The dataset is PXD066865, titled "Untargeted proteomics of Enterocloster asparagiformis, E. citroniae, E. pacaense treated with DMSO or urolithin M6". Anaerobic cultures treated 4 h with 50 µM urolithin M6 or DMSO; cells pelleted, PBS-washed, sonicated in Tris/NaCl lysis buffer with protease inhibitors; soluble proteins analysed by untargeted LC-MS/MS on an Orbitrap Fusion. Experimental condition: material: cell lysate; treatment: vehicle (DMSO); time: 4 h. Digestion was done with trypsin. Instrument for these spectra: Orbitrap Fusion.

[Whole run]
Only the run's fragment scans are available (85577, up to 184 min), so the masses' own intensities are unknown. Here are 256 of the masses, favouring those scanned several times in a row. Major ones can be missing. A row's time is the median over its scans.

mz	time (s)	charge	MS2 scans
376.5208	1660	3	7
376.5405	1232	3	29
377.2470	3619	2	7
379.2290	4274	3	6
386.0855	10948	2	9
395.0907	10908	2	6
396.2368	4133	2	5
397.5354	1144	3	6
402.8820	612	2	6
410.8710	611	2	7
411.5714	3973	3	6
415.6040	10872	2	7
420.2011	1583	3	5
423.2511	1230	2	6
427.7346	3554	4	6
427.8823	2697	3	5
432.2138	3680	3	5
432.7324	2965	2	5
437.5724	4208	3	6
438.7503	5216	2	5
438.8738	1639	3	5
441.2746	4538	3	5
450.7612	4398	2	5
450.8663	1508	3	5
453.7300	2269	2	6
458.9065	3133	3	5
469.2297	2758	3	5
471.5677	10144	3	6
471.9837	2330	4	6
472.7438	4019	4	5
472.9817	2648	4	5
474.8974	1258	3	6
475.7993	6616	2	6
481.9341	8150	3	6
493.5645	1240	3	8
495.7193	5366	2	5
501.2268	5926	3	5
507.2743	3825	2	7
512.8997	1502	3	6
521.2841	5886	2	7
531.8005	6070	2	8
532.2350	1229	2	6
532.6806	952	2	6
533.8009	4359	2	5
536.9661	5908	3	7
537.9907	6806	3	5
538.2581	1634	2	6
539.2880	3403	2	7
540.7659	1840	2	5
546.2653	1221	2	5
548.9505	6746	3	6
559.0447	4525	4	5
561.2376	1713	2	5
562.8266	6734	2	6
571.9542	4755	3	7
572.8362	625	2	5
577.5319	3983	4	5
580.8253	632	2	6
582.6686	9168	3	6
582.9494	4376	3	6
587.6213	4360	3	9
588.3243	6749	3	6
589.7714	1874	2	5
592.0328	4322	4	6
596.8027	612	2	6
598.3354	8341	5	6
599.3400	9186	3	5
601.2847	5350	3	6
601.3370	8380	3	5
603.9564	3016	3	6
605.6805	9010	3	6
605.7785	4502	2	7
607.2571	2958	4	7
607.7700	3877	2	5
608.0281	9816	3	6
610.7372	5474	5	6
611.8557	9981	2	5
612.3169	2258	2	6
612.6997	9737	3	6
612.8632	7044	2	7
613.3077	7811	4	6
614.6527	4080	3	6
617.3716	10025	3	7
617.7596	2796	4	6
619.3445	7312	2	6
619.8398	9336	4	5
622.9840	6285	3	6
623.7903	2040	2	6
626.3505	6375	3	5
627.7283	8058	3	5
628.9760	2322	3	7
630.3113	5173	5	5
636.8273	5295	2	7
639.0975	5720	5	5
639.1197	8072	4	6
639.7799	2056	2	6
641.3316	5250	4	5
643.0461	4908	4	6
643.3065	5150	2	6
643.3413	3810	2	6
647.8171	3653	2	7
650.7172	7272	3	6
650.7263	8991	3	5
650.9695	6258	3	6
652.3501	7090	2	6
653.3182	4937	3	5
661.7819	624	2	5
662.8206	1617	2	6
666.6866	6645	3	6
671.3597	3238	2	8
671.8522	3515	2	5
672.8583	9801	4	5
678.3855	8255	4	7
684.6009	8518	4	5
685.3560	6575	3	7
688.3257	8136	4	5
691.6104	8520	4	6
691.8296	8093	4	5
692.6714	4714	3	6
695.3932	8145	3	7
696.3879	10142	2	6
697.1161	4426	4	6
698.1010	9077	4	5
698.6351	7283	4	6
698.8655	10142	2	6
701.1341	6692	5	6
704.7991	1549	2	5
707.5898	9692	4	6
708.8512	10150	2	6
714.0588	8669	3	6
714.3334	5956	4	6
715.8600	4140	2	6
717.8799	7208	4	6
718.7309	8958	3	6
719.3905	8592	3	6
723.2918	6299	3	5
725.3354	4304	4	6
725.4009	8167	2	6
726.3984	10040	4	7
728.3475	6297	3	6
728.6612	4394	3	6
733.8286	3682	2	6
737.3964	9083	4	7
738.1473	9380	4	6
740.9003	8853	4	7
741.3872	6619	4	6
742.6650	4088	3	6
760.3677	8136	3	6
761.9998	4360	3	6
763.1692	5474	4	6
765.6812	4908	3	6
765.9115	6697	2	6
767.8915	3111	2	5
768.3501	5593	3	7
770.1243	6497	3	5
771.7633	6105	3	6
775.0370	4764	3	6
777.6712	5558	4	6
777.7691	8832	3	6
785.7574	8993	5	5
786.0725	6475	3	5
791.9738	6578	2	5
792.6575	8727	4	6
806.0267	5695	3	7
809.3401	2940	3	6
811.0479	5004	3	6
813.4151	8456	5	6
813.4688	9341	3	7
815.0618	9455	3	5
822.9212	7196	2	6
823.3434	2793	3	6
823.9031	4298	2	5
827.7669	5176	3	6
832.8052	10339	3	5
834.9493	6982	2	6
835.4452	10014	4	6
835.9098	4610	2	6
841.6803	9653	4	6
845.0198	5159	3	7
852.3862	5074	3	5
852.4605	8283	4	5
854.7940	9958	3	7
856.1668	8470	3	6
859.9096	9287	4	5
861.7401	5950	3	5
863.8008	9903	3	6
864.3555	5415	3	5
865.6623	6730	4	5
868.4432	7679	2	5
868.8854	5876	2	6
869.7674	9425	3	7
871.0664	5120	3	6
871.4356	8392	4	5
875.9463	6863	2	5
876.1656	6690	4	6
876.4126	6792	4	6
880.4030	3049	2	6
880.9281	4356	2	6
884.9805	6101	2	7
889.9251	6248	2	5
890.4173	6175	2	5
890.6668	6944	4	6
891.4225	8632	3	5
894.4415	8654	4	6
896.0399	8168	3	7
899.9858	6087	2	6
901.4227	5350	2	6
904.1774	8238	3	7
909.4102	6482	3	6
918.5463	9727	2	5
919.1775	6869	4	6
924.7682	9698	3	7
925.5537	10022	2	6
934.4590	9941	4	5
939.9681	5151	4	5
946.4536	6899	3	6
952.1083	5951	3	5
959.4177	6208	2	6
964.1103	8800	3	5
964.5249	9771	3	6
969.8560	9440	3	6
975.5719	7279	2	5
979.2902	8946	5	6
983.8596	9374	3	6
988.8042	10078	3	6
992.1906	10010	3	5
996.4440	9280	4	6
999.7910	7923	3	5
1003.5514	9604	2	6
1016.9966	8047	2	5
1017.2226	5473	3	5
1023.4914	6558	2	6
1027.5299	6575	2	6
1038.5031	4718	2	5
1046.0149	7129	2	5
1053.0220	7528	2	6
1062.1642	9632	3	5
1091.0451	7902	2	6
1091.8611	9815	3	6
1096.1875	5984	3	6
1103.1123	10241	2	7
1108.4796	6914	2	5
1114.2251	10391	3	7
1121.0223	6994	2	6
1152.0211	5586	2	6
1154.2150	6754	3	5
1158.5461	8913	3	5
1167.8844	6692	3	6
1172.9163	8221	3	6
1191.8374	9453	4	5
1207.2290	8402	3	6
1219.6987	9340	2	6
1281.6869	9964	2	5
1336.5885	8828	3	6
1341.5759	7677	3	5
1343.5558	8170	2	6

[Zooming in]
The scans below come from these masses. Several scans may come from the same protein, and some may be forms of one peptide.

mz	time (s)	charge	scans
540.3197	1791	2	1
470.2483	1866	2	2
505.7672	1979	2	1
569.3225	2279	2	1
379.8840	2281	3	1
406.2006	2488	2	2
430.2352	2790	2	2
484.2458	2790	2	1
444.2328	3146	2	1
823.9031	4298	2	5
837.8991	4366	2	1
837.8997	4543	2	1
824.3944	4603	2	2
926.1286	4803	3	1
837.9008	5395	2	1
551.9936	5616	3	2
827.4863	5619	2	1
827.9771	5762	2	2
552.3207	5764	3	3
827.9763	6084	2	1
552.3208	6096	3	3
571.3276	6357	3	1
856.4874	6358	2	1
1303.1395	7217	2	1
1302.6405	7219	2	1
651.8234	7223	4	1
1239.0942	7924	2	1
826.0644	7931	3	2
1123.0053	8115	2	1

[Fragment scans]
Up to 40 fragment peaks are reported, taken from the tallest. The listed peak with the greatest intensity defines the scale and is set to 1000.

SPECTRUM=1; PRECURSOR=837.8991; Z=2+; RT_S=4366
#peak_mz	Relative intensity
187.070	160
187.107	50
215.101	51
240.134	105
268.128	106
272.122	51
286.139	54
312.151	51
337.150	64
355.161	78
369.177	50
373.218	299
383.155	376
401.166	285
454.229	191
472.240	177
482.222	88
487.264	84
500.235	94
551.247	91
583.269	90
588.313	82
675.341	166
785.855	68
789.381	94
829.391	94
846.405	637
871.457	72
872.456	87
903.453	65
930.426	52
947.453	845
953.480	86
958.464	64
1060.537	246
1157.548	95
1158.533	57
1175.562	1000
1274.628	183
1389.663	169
Explained peaks:
187.070	b2
187.107	int. VD-CO
215.101	int. VD
268.128	b3-H2O
272.122	int. GVD
286.139	b3
373.218	y3
383.155	b4-H2O
401.166	b4
472.240	a5
482.222	b5-H2O
487.264	y4
500.235	b5
588.313	y5
675.341	y6
789.381	y7
829.391	b8
846.405	y8
930.426	y9-NH3
947.453	y9
1060.537	y10
1157.548	y11-H2O
1158.533	y11-NH3
1175.562	y11
1274.628	y12
1389.663	y13
Suggested sequence: EGVDVS[Formyl]ITGNSTNPTR
How sure: 0.90

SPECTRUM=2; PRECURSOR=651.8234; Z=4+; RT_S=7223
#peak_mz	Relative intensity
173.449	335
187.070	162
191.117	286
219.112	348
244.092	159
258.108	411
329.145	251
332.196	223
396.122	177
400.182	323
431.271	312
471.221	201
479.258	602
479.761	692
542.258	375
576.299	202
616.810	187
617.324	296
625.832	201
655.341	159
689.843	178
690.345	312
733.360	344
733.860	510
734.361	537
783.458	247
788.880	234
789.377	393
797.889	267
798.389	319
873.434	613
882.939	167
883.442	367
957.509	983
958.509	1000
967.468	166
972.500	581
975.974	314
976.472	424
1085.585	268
Explained peaks:
244.092	int. GEG
258.108	b3
329.145	b4
396.122	int. SFC[+58.0055]
400.182	b5
431.271	y3
471.221	b6
479.258	y9²⁺
479.761	y9²⁺ 13C
542.258	b7
655.341	b8
689.843	y12²⁺
733.360	y13²⁺
733.860	y13²⁺ 13C
734.361	y13²⁺ 13C2
788.880	y14-NH3²⁺
789.377	y14-NH3²⁺ 13C
873.434	y16-H2O²⁺
957.509	y9
958.509	y9 13C
Suggested sequence: AADAAAAIGEGLQSFC[+58.0055]IPGSVADQRK
How sure: 0.90

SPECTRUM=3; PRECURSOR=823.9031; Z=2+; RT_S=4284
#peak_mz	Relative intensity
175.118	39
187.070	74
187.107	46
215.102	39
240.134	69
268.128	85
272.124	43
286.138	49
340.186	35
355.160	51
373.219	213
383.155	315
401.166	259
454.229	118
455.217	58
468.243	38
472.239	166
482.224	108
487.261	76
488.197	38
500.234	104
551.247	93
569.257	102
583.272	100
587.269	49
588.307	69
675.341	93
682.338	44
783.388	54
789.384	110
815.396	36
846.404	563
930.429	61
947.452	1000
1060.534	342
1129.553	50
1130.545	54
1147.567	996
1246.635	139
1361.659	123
Relative to scan 1, this peptide measures about 27.99 Da lighter. Recurring here: that scan's y3, y4, y5, y6, y7, y8, y9 and y10. Moved by the same mass: scan 1's y11 to 1147.567, y12 to 1246.635, y13 to 1361.659.
Explained peaks:
175.118	y1
187.070	b2
187.107	int. VS
215.102	int. VD
268.128	b3-H2O
272.124	int. GVD
286.138	b3
373.219	y3
383.155	b4-H2O
401.166	b4
472.239	a5
482.224	b5-H2O
487.261	y4
500.234	b5
569.257	b6-H2O
587.269	b6
588.307	y5
675.341	y6
682.338	b7-H2O
783.388	b8-H2O
789.384	y7
846.404	y8
930.429	y9-NH3
947.452	y9
1060.534	y10
1129.553	y11-H2O
1130.545	y11-NH3
1147.567	y11
1246.635	y12
1361.659	y13
Suggested sequence: EGVDVSITGNSTNPTR
How sure: 0.99

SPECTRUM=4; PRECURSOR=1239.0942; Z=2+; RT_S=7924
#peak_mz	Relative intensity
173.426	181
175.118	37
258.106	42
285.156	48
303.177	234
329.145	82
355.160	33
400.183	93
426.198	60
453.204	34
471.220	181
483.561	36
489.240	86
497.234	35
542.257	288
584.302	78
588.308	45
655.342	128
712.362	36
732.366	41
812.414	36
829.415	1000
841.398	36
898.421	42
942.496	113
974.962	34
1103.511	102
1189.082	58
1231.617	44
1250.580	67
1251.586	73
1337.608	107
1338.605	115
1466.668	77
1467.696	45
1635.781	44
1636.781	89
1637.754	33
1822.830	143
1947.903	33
Explained peaks:
175.118	y1
258.106	b3
285.156	int. AAAA
303.177	y2
329.145	b4
400.183	b5
453.204	b6-H2O
471.220	b6
489.240	y4
542.257	b7
588.308	y5
655.342	b8
712.362	b9
732.366	y7
829.415	y8
841.398	b10
898.421	b11
942.496	y9
1103.511	y10
1250.580	y11
1251.586	y11 13C
1337.608	y12
1338.605	y12 13C
1635.781	y15
1636.781	y15 13C
Suggested sequence: AADAAAAIGEGLQSFC[+58.0055]IPGSVADQR as its M+1 isotope
How sure: 0.85
Also possible: another sequence or form (confidence 0.15)

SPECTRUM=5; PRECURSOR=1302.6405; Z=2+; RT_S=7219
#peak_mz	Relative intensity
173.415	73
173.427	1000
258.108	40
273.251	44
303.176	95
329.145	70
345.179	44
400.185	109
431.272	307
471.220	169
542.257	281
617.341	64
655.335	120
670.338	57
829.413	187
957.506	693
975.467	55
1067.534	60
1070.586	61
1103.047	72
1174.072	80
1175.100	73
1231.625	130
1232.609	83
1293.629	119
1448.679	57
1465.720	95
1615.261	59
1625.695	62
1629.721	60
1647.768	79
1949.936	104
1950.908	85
The same neutral mass as scan 2, at another charge and at about the same time. Recurring here: scan 2's b3, b4, b5, b6, b7, b8, y3 and y9.
Explained peaks:
258.108	b3
329.145	b4
400.185	b5
431.272	y3
471.220	b6
542.257	b7
617.341	y5
655.335	b8
957.506	y9
975.467	y18²⁺
1067.534	y20²⁺
1070.586	y10
1103.047	y21²⁺
1174.072	y23²⁺
1231.625	y11
1293.629	prec-H2O²⁺
1448.679	y13-NH3
1465.720	y13
1647.768	b17
1949.936	y18
Suggested sequence: AADAAAAIGEGLQSFC[+58.0055]IPGSVADQRK
How sure: 0.90

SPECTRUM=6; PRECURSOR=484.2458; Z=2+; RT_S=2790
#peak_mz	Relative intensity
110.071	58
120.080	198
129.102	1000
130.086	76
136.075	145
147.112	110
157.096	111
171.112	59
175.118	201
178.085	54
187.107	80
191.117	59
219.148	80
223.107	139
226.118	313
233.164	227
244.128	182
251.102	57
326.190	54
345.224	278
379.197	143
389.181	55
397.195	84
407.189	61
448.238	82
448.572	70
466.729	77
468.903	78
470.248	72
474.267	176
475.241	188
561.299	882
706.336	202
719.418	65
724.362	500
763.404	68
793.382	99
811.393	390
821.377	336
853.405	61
Explained peaks:
129.102	a1
136.075	immonium Y
157.096	b1
171.112	int. GL
175.118	y1
223.107	int. SY-CO
226.118	b2-H2O
244.128	b2
251.102	int. SY
345.224	y3
379.197	a3
389.181	b3-H2O
397.195	b7²⁺
407.189	b3
474.267	y4
475.241	prec-H2O²⁺
561.299	y5
724.362	y6
793.382	b7
811.393	y7
Suggested sequence: [Formyl]-KSYSEGLR
How sure: 0.85
Also possible: another sequence or form (confidence 0.15)

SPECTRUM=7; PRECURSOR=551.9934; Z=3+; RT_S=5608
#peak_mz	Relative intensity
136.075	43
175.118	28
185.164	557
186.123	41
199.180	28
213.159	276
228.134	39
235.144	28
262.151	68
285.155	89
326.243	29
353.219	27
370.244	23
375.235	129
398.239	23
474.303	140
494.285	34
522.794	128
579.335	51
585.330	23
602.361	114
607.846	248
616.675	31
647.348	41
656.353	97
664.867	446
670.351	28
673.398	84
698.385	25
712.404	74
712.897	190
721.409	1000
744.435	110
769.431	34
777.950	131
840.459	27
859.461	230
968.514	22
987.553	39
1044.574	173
Explained peaks:
175.118	y1
185.164	a2
186.123	int. GK
213.159	b2
228.134	int. LN
262.151	y2
285.155	int. LNG
326.243	b3
375.235	y3
398.239	int. ILNG
474.303	y4
494.285	y9²⁺
522.794	y10²⁺
579.335	y11²⁺
585.330	y5-NH3
602.361	y5
607.846	y12²⁺
656.353	y13-NH3²⁺
664.867	y13²⁺
673.398	y6
712.404	y14-H2O²⁺
712.897	y14-NH3²⁺
721.409	y14²⁺
744.435	y7
769.431	y15-NH3²⁺
777.950	y15²⁺
859.461	y8
987.553	y9
1044.574	y10
Suggested sequence: VILNGLGKDAAQVISR
How sure: 0.99

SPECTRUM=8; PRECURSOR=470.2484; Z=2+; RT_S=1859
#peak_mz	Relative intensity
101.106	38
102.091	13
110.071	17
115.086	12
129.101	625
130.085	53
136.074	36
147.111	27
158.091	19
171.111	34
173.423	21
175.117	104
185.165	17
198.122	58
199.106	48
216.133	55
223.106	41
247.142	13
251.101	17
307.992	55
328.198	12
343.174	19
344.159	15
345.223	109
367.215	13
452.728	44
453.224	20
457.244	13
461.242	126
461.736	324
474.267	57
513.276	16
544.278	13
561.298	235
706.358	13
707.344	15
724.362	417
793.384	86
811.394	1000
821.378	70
Against scan 6, the neutral mass is about 27.99 Da lighter. Recurring here: that scan's y1, y3, y4, y5, y6 and y7. Moved by the same mass: that scan's b2 to 216.133.
Explained peaks:
101.106	a1
136.074	immonium Y
158.091	y1-NH3
171.111	int. GL
175.117	y1
198.122	b2-H2O
199.106	b2-NH3
216.133	b2
223.106	int. SY-CO
251.101	int. SY
328.198	y3-NH3
345.223	y3
457.244	y4-NH3
461.242	prec-H2O²⁺
461.736	prec-NH3²⁺
474.267	y4
561.298	y5
724.362	y6
793.384	y7-H2O
811.394	y7
Suggested sequence: KSYSEGLR
How sure: 0.99

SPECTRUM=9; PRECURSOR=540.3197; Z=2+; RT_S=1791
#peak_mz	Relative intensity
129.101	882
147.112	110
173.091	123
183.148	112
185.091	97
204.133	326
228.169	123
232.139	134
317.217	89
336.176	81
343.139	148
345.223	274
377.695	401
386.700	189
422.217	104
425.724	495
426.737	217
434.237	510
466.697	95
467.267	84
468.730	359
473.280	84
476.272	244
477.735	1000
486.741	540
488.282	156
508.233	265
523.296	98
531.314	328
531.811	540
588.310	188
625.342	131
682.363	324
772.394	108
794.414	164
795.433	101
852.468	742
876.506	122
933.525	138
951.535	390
Explained peaks:
129.101	y1-H2O
147.112	y1
204.133	y2
228.169	b2
317.217	y3
426.737	y9²⁺
467.267	b10²⁺
476.272	y10²⁺
488.282	y5
531.314	prec-H2O²⁺
531.811	prec-NH3²⁺
625.342	y6
682.363	y7
852.468	y9
876.506	b9
933.525	b10
951.535	y10
Suggested sequence: KVGLGHGNLGK
How sure: 0.99

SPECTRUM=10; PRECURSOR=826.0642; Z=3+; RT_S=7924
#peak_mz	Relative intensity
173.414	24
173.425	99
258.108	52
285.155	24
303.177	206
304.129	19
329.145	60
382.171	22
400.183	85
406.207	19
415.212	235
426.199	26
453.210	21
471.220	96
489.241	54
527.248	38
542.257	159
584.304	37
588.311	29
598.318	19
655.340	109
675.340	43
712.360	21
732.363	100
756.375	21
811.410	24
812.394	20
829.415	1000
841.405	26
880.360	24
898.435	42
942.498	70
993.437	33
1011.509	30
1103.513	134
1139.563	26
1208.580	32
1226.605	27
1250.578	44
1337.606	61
Against scan 2, this peptide measures about 128.09 Da lighter. Recurring here: scan 2's b3, b4, b5, b6, b7 and b8. Shifted by that mass, divided by the ion's charge: that scan's y3 to 303.177 (y2 here), y9 to 829.415 (y8 here), y9²⁺ to 415.212 (y8²⁺ here).
Explained peaks:
258.108	b3
285.155	int. AAAA
303.177	y2
329.145	b4
382.171	b5-H2O
400.183	b5
406.207	y8-H2O²⁺
415.212	y8²⁺
453.210	b6-H2O
471.220	b6
489.241	y4
527.248	int. PGSVAD
542.257	b7
588.311	y5
655.340	b8
675.340	y6
712.360	b9
732.363	y7
811.410	y8-H2O
812.394	y8-NH3
829.415	y8
841.405	b10
942.498	y9
1011.509	b12
1103.513	y10
1139.563	b13
1208.580	b14-H2O
1226.605	b14
1250.578	y11
1337.606	y12
Suggested sequence: AADAAAAIGEGLQSFC[+58.0055]IPGSVADQR
How sure: 0.90

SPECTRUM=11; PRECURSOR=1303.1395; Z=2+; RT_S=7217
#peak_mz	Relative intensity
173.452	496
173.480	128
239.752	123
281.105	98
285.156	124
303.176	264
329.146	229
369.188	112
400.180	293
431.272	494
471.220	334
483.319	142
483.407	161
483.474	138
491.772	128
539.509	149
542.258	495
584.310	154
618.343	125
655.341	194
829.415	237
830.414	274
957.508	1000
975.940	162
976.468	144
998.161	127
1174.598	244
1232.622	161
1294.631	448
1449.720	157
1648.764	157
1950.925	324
Explained peaks:
285.156	int. AAAA
329.146	b4
400.180	b5
431.272	y3
471.220	b6
542.258	b7
655.341	b8
957.508	y9
Suggested sequence: AADAAAAIGEGLQSFC[+58.0055]IPGSVADQRK as its M+1 isotope
How sure: 0.85
Also possible: AADAAAAIGEGLQ[+0.9840]SFC[+58.0055]IPGSVADQRK (confidence 0.05)
The extra dalton could be deamidation or an isotope peak.

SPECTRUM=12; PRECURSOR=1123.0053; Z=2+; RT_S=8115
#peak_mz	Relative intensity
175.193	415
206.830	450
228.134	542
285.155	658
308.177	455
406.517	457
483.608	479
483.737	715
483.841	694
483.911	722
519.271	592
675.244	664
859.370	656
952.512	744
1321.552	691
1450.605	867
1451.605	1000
Explained peaks:
228.134	b2
285.155	b3
519.271	y5
1321.552	y11
1450.605	y12
1451.605	y12 13C
Suggested sequence: INGFTYVETEMDYYSGEVK
How sure: 0.90

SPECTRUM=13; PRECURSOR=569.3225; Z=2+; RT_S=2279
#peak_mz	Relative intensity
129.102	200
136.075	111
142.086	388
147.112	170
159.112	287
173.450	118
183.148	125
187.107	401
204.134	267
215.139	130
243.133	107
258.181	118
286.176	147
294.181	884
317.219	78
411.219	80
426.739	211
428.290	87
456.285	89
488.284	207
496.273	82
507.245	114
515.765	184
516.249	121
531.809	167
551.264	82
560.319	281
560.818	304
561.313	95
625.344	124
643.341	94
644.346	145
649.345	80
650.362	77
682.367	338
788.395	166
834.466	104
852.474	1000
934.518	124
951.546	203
Relative to scan 9, this peptide measures about 58.01 Da heavier. Shared peaks include that scan's y2, y3, y5, y6, y7, y9, y9²⁺ and y10. Shifted by that mass, divided by the ion's charge: scan 9's b2 to 286.176, b9 to 934.518, b10²⁺ to 496.273.
Explained peaks:
129.102	y1-H2O
147.112	y1
159.112	a1
187.107	y2-NH3
204.134	y2
258.181	a2
286.176	b2
317.219	y3
411.219	b8²⁺
426.739	y9²⁺
428.290	a4
456.285	b4
488.284	y5
496.273	b10²⁺
560.319	prec-H2O²⁺
560.818	prec-NH3²⁺
625.344	y6
650.362	b6
682.367	y7
852.474	y9
934.518	b9
951.546	y10
Suggested sequence: K[Carboxymethyl]VGLGHGNLGK
How sure: 0.75
Also possible: another sequence or form (confidence 0.25)

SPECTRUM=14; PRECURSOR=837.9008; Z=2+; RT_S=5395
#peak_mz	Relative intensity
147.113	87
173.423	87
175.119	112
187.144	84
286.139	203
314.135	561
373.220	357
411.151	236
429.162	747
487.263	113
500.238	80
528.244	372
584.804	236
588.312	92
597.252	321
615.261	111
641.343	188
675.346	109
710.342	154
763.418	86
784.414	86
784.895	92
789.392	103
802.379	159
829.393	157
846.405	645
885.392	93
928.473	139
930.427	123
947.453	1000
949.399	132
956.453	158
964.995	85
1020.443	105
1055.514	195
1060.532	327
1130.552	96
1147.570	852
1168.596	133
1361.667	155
Same precursor as scan 1, but 17 min later. A modification may sit on another residue here, which would move the fragments between the two sites. Shared peaks include that scan's y3, y4, y5, y6, y7, y8, y9 and y10.
Explained peaks:
175.119	y1
286.139	a3
314.135	b3
373.220	y3
411.151	b4-H2O
429.162	b4
487.263	y4
588.312	y5
597.252	b6-H2O
615.261	b6
675.346	y6
710.342	b7-H2O
789.392	y7
829.393	b8
846.405	y8
930.427	y9-NH3
947.453	y9
1060.532	y10
1130.552	y11-NH3
1147.570	y11
1361.667	y13
Suggested sequence: [Formyl]-EGVDVSITGNSTNPTR
How sure: 0.90

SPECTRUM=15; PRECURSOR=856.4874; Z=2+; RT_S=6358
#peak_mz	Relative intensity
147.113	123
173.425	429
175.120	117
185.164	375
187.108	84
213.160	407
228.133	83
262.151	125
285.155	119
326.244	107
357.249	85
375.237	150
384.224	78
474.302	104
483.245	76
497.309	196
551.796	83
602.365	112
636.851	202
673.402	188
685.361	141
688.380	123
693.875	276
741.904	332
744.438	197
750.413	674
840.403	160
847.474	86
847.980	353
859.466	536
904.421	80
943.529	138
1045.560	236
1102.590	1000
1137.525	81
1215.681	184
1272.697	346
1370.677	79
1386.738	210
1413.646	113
Against scan 7, the neutral mass is about 58.00 Da heavier. The peaks in common include scan 7's y1, y2, y3, y4, y5, y6, y7 and y8. Shifted by that mass, divided by the ion's charge: scan 7's y9 to 1045.560, y10 to 1102.590, y10²⁺ to 551.796, y12²⁺ to 636.851, y13²⁺ to 693.875.
Explained peaks:
175.120	y1
185.164	a2
213.160	b2
228.133	int. LN
262.151	y2
285.155	int. LNG
326.244	b3
375.237	y3
474.302	y4
497.309	b5
551.796	y10²⁺
602.365	y5
636.851	y12²⁺
673.402	y6
685.361	y13-NH3²⁺
693.875	y13²⁺
741.904	y14-NH3²⁺
744.438	y7
750.413	y14²⁺
847.980	prec-NH3²⁺
859.466	y8
1045.560	y9
1102.590	y10
1215.681	y11
1272.697	y12
1386.738	y13
Suggested sequence: VILNGLGK[Carboxymethyl]DAAQVISR
How sure: 0.75
Also possible: another sequence or form (confidence 0.25)

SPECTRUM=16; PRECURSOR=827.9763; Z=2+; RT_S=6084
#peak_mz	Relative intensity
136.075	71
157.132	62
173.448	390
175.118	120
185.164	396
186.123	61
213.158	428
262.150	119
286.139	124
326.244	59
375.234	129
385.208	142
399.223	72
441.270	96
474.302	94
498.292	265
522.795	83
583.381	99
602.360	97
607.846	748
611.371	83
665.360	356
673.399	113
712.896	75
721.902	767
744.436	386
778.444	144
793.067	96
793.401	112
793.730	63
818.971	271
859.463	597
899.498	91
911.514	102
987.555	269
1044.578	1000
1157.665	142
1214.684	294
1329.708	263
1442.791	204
Against scan 7, this peptide measures about 0.98 Da heavier. Recurring here: that scan's y5, y6, y7, y8, y9, y10, y10²⁺ and y12²⁺. Moved by the same mass, divided by the ion's charge: scan 7's y13²⁺ to 665.360, y14²⁺ to 721.902, y15²⁺ to 778.444.
Explained peaks:
175.118	y1
185.164	a2
186.123	int. GK
213.158	b2
262.150	y2
286.139	int. LN[Deamidated]G
326.244	b3
375.234	y3
399.223	int. ILN[Deamidated]G
441.270	b4
474.302	y4
498.292	b5
522.795	y10²⁺
583.381	a6
602.360	y5
607.846	y12²⁺
611.371	b6
665.360	y13²⁺
673.399	y6
712.896	y14-H2O²⁺
721.902	y14²⁺
744.436	y7
778.444	y15²⁺
818.971	prec-H2O²⁺
859.463	y8
911.514	b9
987.555	y9
1044.578	y10
1157.665	y11
1214.684	y12
1329.708	y13
1442.791	y14
Suggested sequence: VILN[Deamidated]GLGKDAAQVISR
How sure: 0.99

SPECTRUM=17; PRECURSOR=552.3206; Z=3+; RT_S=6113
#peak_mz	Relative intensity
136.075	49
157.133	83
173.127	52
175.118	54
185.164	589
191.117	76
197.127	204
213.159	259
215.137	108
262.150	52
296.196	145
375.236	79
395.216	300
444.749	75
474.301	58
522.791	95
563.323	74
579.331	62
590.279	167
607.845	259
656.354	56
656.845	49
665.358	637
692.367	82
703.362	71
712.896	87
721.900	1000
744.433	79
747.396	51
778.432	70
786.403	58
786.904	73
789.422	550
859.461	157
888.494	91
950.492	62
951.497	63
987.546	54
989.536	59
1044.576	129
Same neutral mass as scan 16, in a different charge state and at about the same time. The peaks in common include that scan's y7, y8, y9, y10, y10²⁺, y12²⁺, y13²⁺ and y14²⁺.
Explained peaks:
175.118	y1
185.164	a2
213.159	b2
262.150	y2
375.236	y3
474.301	y4
522.791	y10²⁺
579.331	y11²⁺
607.845	y12²⁺
656.354	y13-H2O²⁺
656.845	y13-NH3²⁺
665.358	y13²⁺
712.896	y14-H2O²⁺
721.900	y14²⁺
744.433	y7
859.461	y8
987.546	y9
1044.576	y10
Suggested sequence: VILN[Deamidated]GLGKDAAQVISR
How sure: 0.99

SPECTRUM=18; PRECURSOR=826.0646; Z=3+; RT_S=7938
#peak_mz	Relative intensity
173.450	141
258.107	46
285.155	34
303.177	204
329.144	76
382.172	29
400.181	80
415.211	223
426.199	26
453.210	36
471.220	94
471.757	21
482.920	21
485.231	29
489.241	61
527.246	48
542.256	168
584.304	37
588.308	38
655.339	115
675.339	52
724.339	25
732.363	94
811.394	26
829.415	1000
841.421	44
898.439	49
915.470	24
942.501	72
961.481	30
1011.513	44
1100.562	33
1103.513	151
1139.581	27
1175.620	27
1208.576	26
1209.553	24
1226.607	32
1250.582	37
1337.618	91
The same precursor as scan 10 and at about the same time. Recurring here: that scan's y6, y7, y8, y8²⁺, y9, y10, y11 and y12.
Explained peaks:
258.107	b3
285.155	int. AAAA
303.177	y2
329.144	b4
382.172	b5-H2O
400.181	b5
415.211	y8²⁺
453.210	b6-H2O
471.220	b6
471.757	y9²⁺
489.241	y4
527.246	int. PGSVAD
542.256	b7
588.308	y5
655.339	b8
675.339	y6
724.339	y13-H2O²⁺
732.363	y7
811.394	y8-H2O
829.415	y8
898.439	b11
942.501	y9
1011.513	b12
1103.513	y10
1139.581	b13
1208.576	b14-H2O
1209.553	b14-NH3
1226.607	b14
1250.582	y11
1337.618	y12
Suggested sequence: AADAAAAIGEGLQSFC[+58.0055]IPGSVADQR
How sure: 0.90

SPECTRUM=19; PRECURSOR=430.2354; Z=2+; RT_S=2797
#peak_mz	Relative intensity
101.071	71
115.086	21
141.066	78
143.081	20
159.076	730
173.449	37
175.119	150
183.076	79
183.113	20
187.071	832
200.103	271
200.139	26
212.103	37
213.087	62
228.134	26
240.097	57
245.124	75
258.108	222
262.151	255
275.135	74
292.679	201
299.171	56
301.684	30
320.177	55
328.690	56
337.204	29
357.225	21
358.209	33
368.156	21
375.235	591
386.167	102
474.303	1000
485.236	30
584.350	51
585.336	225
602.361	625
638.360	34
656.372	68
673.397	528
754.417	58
Against scan 7, the neutral mass is about 794.50 Da lighter. Recurring here: that scan's y1, y2, y3, y4, y5 and y6.
Explained peaks:
101.071	immonium Q
115.086	int. AA-CO
143.081	int. AA
159.076	a2
175.119	y1
187.071	b2
200.103	int. AQ
200.139	int. QV-CO
228.134	int. QV
240.097	b3-H2O
245.124	y2-NH3
258.108	b3
262.151	y2
292.679	y5-H2O²⁺
299.171	int. AQV
301.684	y5²⁺
328.690	y6-NH3²⁺
337.204	y6²⁺
357.225	y3-H2O
358.209	y3-NH3
368.156	b4-H2O
375.235	y3
386.167	b4
474.303	y4
485.236	b5
584.350	y5-H2O
585.336	y5-NH3
602.361	y5
656.372	y6-NH3
673.397	y6
Suggested sequence: DAAQVISR
How sure: 0.99

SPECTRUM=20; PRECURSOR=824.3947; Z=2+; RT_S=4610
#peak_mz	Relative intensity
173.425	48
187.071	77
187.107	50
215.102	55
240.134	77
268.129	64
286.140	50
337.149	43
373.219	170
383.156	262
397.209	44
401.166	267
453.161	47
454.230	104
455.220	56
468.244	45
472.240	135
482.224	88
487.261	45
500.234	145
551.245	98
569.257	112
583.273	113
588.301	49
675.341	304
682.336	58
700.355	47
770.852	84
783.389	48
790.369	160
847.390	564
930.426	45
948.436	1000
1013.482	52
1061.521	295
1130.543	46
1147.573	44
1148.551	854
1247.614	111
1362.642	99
Relative to scan 3, the neutral mass is about 0.98 Da heavier. Shared peaks include that scan's b2, b3, b4, b5, y3, y4 and y6. Shifted by that mass: that scan's y7 to 790.369, y8 to 847.390, y9 to 948.436, y10 to 1061.521, y11 to 1148.551.
Explained peaks:
187.071	b2
187.107	int. VS
215.102	int. VD
268.129	b3-H2O
286.140	b3
373.219	y3
383.156	b4-H2O
401.166	b4
472.240	a5
482.224	b5-H2O
487.261	y4
500.234	b5
569.257	b6-H2O
675.341	y6
682.336	b7-H2O
700.355	b7
783.389	b8-H2O
790.369	y7
847.390	y8
930.426	y9-H2O
948.436	y9
1061.521	y10
1130.543	y11-H2O
1148.551	y11
1247.614	y12
1362.642	y13
Suggested sequence: EGVDVSITGN[Deamidated]STNPTR
How sure: 0.99

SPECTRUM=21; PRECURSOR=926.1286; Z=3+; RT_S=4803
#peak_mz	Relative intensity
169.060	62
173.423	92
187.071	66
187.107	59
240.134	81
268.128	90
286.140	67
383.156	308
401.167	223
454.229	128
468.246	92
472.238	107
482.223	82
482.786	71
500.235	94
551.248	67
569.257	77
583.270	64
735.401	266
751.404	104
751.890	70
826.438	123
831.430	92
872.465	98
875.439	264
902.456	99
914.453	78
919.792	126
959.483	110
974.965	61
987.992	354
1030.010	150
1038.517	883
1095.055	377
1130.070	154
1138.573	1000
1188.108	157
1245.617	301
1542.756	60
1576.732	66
Explained peaks:
169.060	b2-H2O
187.071	b2
187.107	int. VS
268.128	b3-H2O
286.140	b3
383.156	b4-H2O
401.167	b4
468.246	y4
472.238	a5
482.223	b5-H2O
500.235	b5
569.257	b6-H2O
735.401	y7
751.404	y13²⁺
872.465	y8
902.456	y16²⁺
919.792	prec-H2O³⁺
959.483	y17²⁺
987.992	y18²⁺
1030.010	y19-NH3²⁺
1038.517	y19²⁺
1095.055	y20²⁺
1130.070	y21-NH3²⁺
1138.573	y21²⁺
1188.108	y22²⁺
1245.617	y23²⁺
Suggested sequence: EGVDVSITGNSTNPTRFQHPVAGTYK as its M+1 isotope
How sure: 0.99

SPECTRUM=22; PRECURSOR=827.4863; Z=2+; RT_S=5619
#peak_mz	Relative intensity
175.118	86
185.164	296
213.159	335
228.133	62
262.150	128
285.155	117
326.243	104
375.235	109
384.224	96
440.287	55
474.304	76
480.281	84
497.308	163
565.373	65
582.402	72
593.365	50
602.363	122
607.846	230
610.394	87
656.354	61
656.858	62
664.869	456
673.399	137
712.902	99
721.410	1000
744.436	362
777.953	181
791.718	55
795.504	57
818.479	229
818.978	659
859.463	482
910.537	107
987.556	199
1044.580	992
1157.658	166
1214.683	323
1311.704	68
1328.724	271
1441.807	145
Same neutral mass as scan 7, at another charge and at about the same time. The peaks in common include scan 7's y7, y8, y9, y10, y12²⁺, y13²⁺, y14²⁺ and y15²⁺.
Explained peaks:
175.118	y1
185.164	a2
213.159	b2
228.133	int. LN
262.150	y2
285.155	int. LNG
326.243	b3
375.235	y3
440.287	b4
474.304	y4
480.281	b5-NH3
497.308	b5
593.365	b6-NH3
602.363	y5
607.846	y12²⁺
610.394	b6
656.354	y13-NH3²⁺
656.858	y13-NH3²⁺ 13C
664.869	y13²⁺
673.399	y6
712.902	y14-NH3²⁺
721.410	y14²⁺
744.436	y7
777.953	y15²⁺
795.504	b8
818.479	prec-H2O²⁺
818.978	prec-NH3²⁺
859.463	y8
910.537	b9
987.556	y9
1044.580	y10
1157.658	y11
1214.683	y12
1311.704	y13-NH3
1328.724	y13
1441.807	y14
Suggested sequence: VILNGLGKDAAQVISR
How sure: 0.99

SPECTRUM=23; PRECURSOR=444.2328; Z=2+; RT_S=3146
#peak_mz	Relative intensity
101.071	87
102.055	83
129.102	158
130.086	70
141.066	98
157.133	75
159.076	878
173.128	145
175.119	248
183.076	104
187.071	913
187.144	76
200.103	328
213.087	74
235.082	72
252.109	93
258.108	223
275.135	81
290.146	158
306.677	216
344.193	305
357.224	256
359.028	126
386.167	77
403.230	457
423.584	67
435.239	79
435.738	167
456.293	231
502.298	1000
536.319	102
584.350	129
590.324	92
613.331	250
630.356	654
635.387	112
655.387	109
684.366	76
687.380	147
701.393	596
Against scan 19, the neutral mass is about 27.99 Da heavier. Shared peaks include scan 19's b2, b3, b4 and y1. Moved by the same mass: that scan's y2 to 290.146, y3 to 403.230, y4 to 502.298, y5 to 630.356, y6 to 701.393.
Explained peaks:
101.071	immonium Q
159.076	a2
175.119	y1
187.071	b2
200.103	int. AQ
258.108	b3
290.146	y2
306.677	y5-H2O²⁺
386.167	b4
403.230	y3
502.298	y4
613.331	y5-NH3
630.356	y5
684.366	y6-NH3
701.393	y6
Suggested sequence: DAAQVIS[Formyl]R
How sure: 0.90

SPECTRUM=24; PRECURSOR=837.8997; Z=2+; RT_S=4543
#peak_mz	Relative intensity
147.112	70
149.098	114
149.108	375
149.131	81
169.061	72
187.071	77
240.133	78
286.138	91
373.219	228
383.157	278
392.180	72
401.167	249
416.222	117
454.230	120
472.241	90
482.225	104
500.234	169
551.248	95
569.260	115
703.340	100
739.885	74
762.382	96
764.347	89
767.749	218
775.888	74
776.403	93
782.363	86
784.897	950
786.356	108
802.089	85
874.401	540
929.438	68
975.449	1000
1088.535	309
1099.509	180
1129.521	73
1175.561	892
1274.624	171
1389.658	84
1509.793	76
The same precursor as scan 1, but 3 min later. A modification may sit on another residue here, which would move the fragments between the two sites. Shared peaks include that scan's b2, b3, b4, b5, y3, y11, y12 and y13.
Explained peaks:
169.061	b2-H2O
187.071	b2
286.138	b3
373.219	y3
383.157	b4-H2O
401.167	b4
472.241	a5
482.225	b5-H2O
500.234	b5
569.260	b6-H2O
703.340	y6
874.401	y8
975.449	y9
1088.535	y10
1175.561	y11
1274.624	y12
1389.658	y13
Suggested sequence: EGVDVSITGNS[Formyl]TNPTR
How sure: 0.70
Also possible: EGVDVSITGNST[Formyl]NPTR (confidence 0.20)
The fragments leave the site open.

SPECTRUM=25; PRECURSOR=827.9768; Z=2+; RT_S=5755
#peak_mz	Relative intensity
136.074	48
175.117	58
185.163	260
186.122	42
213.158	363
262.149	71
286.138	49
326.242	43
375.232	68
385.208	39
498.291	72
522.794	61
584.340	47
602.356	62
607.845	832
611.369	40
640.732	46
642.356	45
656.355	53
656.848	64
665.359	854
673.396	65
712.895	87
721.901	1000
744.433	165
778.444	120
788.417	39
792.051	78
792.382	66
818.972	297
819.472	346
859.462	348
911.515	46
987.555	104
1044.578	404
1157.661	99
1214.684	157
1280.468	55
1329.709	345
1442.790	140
Same neutral mass as scan 17, at another charge, but 6 min earlier. Recurring here: scan 17's y7, y8, y9, y10, y10²⁺, y12²⁺, y13²⁺ and y14²⁺.
Explained peaks:
175.117	y1
185.163	a2
186.122	int. GK
213.158	b2
262.149	y2
286.138	int. LN[Deamidated]G
326.242	b3
375.232	y3
498.291	b5
522.794	y10²⁺
602.356	y5
607.845	y12²⁺
611.369	b6
656.355	y13-H2O²⁺
656.848	y13-NH3²⁺
665.359	y13²⁺
673.396	y6
712.895	y14-H2O²⁺
721.901	y14²⁺
744.433	y7
778.444	y15²⁺
818.972	prec-H2O²⁺
819.472	prec-NH3²⁺
859.462	y8
911.515	b9
987.555	y9
1044.578	y10
1157.661	y11
1214.684	y12
1329.709	y13
1442.790	y14
Suggested sequence: VILN[Deamidated]GLGKDAAQVISR
How sure: 0.99

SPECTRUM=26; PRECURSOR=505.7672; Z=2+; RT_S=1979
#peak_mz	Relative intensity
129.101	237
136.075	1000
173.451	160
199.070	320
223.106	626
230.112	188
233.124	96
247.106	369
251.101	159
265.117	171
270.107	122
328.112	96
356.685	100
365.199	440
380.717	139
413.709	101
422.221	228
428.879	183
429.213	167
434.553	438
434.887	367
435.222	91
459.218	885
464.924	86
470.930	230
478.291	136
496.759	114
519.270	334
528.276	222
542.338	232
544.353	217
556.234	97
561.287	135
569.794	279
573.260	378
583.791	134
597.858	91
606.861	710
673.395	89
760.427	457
Explained peaks:
129.101	y1-H2O
136.075	immonium Y
223.106	a2
251.101	b2
380.717	y7²⁺
496.759	prec-H2O²⁺
544.353	y5
673.395	y6
760.427	y7
Suggested sequence: SYSEGLRAK
How sure: 0.65
Also possible: another sequence or form (confidence 0.35)

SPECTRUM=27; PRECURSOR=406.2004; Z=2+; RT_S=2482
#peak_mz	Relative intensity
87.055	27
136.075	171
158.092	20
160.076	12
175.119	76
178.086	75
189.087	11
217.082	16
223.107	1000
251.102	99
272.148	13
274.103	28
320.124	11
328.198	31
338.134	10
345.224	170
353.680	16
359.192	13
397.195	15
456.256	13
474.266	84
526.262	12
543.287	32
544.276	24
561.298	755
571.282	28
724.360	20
Against scan 8, this peptide measures about 128.10 Da lighter. Shared peaks include that scan's y1, y3, y4, y5 and y6.
Explained peaks:
136.075	immonium Y
158.092	y1-NH3
175.119	y1
189.087	int. SE-CO
217.082	int. SE
223.107	a2
251.102	b2
272.148	y5-H2O²⁺
274.103	int. SEG
320.124	b3-H2O
328.198	y3-NH3
338.134	b3
345.224	y3
353.680	y6-H2O²⁺
397.195	prec-H2O²⁺
456.256	y4-H2O
474.266	y4
543.287	y5-H2O
544.276	y5-NH3
561.298	y5
724.360	y6
Suggested sequence: SYSEGLR
How sure: 0.99

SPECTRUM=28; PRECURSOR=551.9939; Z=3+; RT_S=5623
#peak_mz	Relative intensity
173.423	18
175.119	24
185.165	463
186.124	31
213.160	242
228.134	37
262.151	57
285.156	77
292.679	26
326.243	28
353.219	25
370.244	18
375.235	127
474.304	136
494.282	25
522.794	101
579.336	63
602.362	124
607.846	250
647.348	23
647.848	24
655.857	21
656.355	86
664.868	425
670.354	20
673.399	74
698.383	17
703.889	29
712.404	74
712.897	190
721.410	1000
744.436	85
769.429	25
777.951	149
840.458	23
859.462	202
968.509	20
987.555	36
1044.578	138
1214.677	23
Same precursor as scan 7 and at about the same time. The peaks in common include that scan's y9²⁺, y10, y10²⁺, y11²⁺, y12²⁺, y13²⁺, y14²⁺ and y15²⁺.
Explained peaks:
175.119	y1
185.165	a2
186.124	int. GK
213.160	b2
228.134	int. LN
262.151	y2
285.156	int. LNG
292.679	y5-H2O²⁺
326.243	b3
375.235	y3
474.304	y4
494.282	y9²⁺
522.794	y10²⁺
579.336	y11²⁺
602.362	y5
607.846	y12²⁺
655.857	y13-H2O²⁺
656.355	y13-NH3²⁺
664.868	y13²⁺
673.399	y6
712.404	y14-H2O²⁺
712.897	y14-NH3²⁺
721.410	y14²⁺
744.436	y7
777.951	y15²⁺
859.462	y8
987.555	y9
1044.578	y10
1214.677	y12
Suggested sequence: VILNGLGKDAAQVISR
How sure: 0.99

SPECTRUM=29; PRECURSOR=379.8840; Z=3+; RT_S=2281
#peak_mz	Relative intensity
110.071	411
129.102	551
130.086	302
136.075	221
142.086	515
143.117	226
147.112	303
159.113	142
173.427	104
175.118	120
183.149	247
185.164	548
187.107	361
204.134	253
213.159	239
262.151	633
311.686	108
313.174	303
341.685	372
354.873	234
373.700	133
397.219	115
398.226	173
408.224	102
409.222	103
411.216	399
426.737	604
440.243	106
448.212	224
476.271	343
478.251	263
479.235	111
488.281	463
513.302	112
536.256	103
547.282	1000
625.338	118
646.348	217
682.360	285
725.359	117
Relative to scan 9, the neutral mass is about 58.01 Da heavier. The peaks in common include that scan's y1, y2, y5, y6, y7, y9²⁺ and y10²⁺.
Explained peaks:
110.071	immonium H
129.102	y1-H2O
130.086	y1-NH3
147.112	y1
159.113	y3²⁺
187.107	y2-NH3
204.134	y2
313.174	y6²⁺
341.685	y7²⁺
398.226	y8²⁺
411.216	b8²⁺
426.737	y9²⁺
476.271	y10²⁺
488.281	y5
513.302	b5
625.338	y6
682.360	y7
Suggested sequence: K[Carboxymethyl]VGLGHGNLGK
How sure: 0.75
Also possible: another sequence or form (confidence 0.25)

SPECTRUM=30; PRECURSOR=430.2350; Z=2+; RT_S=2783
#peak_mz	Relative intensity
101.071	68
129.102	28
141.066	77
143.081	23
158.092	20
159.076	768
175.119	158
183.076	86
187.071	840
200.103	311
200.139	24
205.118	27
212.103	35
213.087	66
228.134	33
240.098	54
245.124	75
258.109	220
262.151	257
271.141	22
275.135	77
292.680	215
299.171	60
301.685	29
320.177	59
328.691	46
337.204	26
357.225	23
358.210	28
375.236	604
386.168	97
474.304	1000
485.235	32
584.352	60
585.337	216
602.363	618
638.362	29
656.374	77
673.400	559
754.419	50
Same precursor as scan 19 and at about the same time. Shared peaks include that scan's y1, y2, y3, y4, y5, y5²⁺, y6 and y6²⁺.
Explained peaks:
101.071	immonium Q
143.081	int. AA
158.092	y1-NH3
159.076	a2
175.119	y1
187.071	b2
200.103	int. AQ
200.139	int. QV-CO
228.134	int. QV
240.098	b3-H2O
245.124	y2-NH3
258.109	b3
262.151	y2
271.141	int. AAQ
292.680	y5-H2O²⁺
299.171	int. AQV
301.685	y5²⁺
328.691	y6-NH3²⁺
337.204	y6²⁺
357.225	y3-H2O
358.210	y3-NH3
375.236	y3
386.168	b4
474.304	y4
485.235	b5
584.352	y5-H2O
585.337	y5-NH3
602.363	y5
656.374	y6-NH3
673.400	y6
Suggested sequence: DAAQVISR
How sure: 0.99

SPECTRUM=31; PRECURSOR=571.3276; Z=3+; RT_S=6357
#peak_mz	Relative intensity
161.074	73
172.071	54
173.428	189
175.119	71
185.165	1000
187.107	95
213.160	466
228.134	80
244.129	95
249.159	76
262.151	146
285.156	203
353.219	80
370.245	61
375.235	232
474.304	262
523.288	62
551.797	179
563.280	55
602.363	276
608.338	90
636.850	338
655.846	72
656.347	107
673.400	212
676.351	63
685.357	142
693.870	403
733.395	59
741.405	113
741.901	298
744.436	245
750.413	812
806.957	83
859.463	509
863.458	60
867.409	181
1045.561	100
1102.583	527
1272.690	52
Against scan 28, the neutral mass is about 58.00 Da heavier. Recurring here: that scan's y1, y2, y3, y4, y5, y6, y7 and y8. Moved by the same mass, divided by the ion's charge: scan 28's y9 to 1045.561, y9²⁺ to 523.288, y10 to 1102.583, y10²⁺ to 551.797, y11²⁺ to 608.338.
Explained peaks:
172.071	int. NG
175.119	y1
185.165	a2
213.160	b2
228.134	int. LN
244.129	int. GK[Carboxymethyl]
262.151	y2
285.156	int. LNG
375.235	y3
474.304	y4
523.288	y9²⁺
551.797	y10²⁺
602.363	y5
608.338	y11²⁺
636.850	y12²⁺
673.400	y6
685.357	y13-NH3²⁺
693.870	y13²⁺
741.405	y14-H2O²⁺
741.901	y14-NH3²⁺
744.436	y7
750.413	y14²⁺
806.957	y15²⁺
859.463	y8
1045.561	y9
1102.583	y10
1272.690	y12
Suggested sequence: VILNGLGK[Carboxymethyl]DAAQVISR
How sure: 0.75
Also possible: another sequence or form (confidence 0.25)

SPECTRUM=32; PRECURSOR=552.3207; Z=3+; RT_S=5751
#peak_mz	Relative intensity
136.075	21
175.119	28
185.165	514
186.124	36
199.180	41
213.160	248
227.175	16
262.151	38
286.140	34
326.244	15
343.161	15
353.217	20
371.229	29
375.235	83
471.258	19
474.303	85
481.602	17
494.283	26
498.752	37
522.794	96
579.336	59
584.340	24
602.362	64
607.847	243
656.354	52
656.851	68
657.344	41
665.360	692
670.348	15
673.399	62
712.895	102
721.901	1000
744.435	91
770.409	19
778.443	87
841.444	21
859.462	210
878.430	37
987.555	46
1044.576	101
The same precursor as scan 17, but 6 min earlier. The peaks in common include that scan's y8, y9, y10, y10²⁺, y11²⁺, y12²⁺, y13²⁺ and y14²⁺.
Explained peaks:
175.119	y1
185.165	a2
186.124	int. GK
199.180	int. IL-CO
213.160	b2
227.175	int. IL
262.151	y2
286.140	int. LN[Deamidated]G
326.244	b3
343.161	int. N[Deamidated]GLG
375.235	y3
474.303	y4
481.602	y14³⁺
494.283	y9²⁺
522.794	y10²⁺
579.336	y11²⁺
602.362	y5
607.847	y12²⁺
656.354	y13-H2O²⁺
656.851	y13-NH3²⁺
665.360	y13²⁺
673.399	y6
712.895	y14-H2O²⁺
721.901	y14²⁺
744.435	y7
778.443	y15²⁺
859.462	y8
987.555	y9
1044.576	y10
Suggested sequence: VILN[Deamidated]GLGKDAAQVISR
How sure: 0.99

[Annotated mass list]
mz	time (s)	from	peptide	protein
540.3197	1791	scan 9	KVGLGHGNLGK	GGGtGRT protein (A0A3E2V281)
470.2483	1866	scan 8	KSYSEGLR	GGGtGRT protein (A0A3E2V281)
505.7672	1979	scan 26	SYSEGLRAK (uncertain)	GGGtGRT protein (A0A3E2V281), if the peptide is right
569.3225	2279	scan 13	K[Carboxymethyl]VGLGHGNLGK (uncertain)	GGGtGRT protein (A0A3E2V281), if the peptide is right
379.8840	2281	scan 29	K[Carboxymethyl]VGLGHGNLGK (uncertain)	GGGtGRT protein (A0A3E2V281), if the peptide is right
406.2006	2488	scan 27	SYSEGLR	GGGtGRT protein (A0A3E2V281)
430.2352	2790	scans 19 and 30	DAAQVISR	GGGtGRT protein (A0A3E2V281)
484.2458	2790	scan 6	[Formyl]-KSYSEGLR	GGGtGRT protein (A0A3E2V281)
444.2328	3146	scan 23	DAAQVIS[Formyl]R	GGGtGRT protein (A0A3E2V281)
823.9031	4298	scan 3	EGVDVSITGNSTNPTR	GGGtGRT protein (A0A3E2V281)
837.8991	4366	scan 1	EGVDVS[Formyl]ITGNSTNPTR	GGGtGRT protein (A0A3E2V281)
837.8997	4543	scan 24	EGVDVSITGNS[Formyl]TNPTR (site uncertain)	GGGtGRT protein (A0A3E2V281)
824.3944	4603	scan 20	EGVDVSITGN[Deamidated]STNPTR	GGGtGRT protein (A0A3E2V281)
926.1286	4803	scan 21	EGVDVSITGNSTNPTRFQHPVAGTYK as its M+1 isotope	GGGtGRT protein (A0A3E2V281)
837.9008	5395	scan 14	[Formyl]-EGVDVSITGNSTNPTR	GGGtGRT protein (A0A3E2V281)
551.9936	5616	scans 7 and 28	VILNGLGKDAAQVISR	GGGtGRT protein (A0A3E2V281)
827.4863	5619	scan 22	VILNGLGKDAAQVISR	GGGtGRT protein (A0A3E2V281)
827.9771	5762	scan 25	VILN[Deamidated]GLGKDAAQVISR	GGGtGRT protein (A0A3E2V281)
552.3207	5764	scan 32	VILN[Deamidated]GLGKDAAQVISR	GGGtGRT protein (A0A3E2V281)
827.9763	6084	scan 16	VILN[Deamidated]GLGKDAAQVISR	GGGtGRT protein (A0A3E2V281)
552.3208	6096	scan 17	VILN[Deamidated]GLGKDAAQVISR	GGGtGRT protein (A0A3E2V281)
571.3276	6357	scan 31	VILNGLGK[Carboxymethyl]DAAQVISR (uncertain)	GGGtGRT protein (A0A3E2V281), if the peptide is right
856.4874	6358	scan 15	VILNGLGK[Carboxymethyl]DAAQVISR (uncertain)	GGGtGRT protein (A0A3E2V281), if the peptide is right
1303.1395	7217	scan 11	AADAAAAIGEGLQSFC[+58.0055]IPGSVADQRK as its M+1 isotope	GGGtGRT protein (A0A3E2V281)
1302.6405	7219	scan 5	AADAAAAIGEGLQSFC[+58.0055]IPGSVADQRK	GGGtGRT protein (A0A3E2V281)
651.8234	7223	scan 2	AADAAAAIGEGLQSFC[+58.0055]IPGSVADQRK	GGGtGRT protein (A0A3E2V281)
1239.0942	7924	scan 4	AADAAAAIGEGLQSFC[+58.0055]IPGSVADQR as its M+1 isotope	GGGtGRT protein (A0A3E2V281)
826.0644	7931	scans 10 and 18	AADAAAAIGEGLQSFC[+58.0055]IPGSVADQR	GGGtGRT protein (A0A3E2V281)
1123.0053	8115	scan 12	INGFTYVETEMDYYSGEVK	GGGtGRT protein (A0A3E2V281)

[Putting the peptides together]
- Scans 1, 2, 3, 4, 5, 6, 7, 8, 9, 10, 11, 12, 14, 16, 17, 18, 19, 20, 21, 22, 23, 24, 25, 27, 28, 30 and 32: 10 peptides of GGGtGRT protein (ABID13_005588, A0A3E2V281, Enterocloster citroniae). These scans cover residues 74-109, 151-185, 190-197 and 218-243 of its 336 residues. Scans 13, 15, 26, 29 and 31 may belong here too.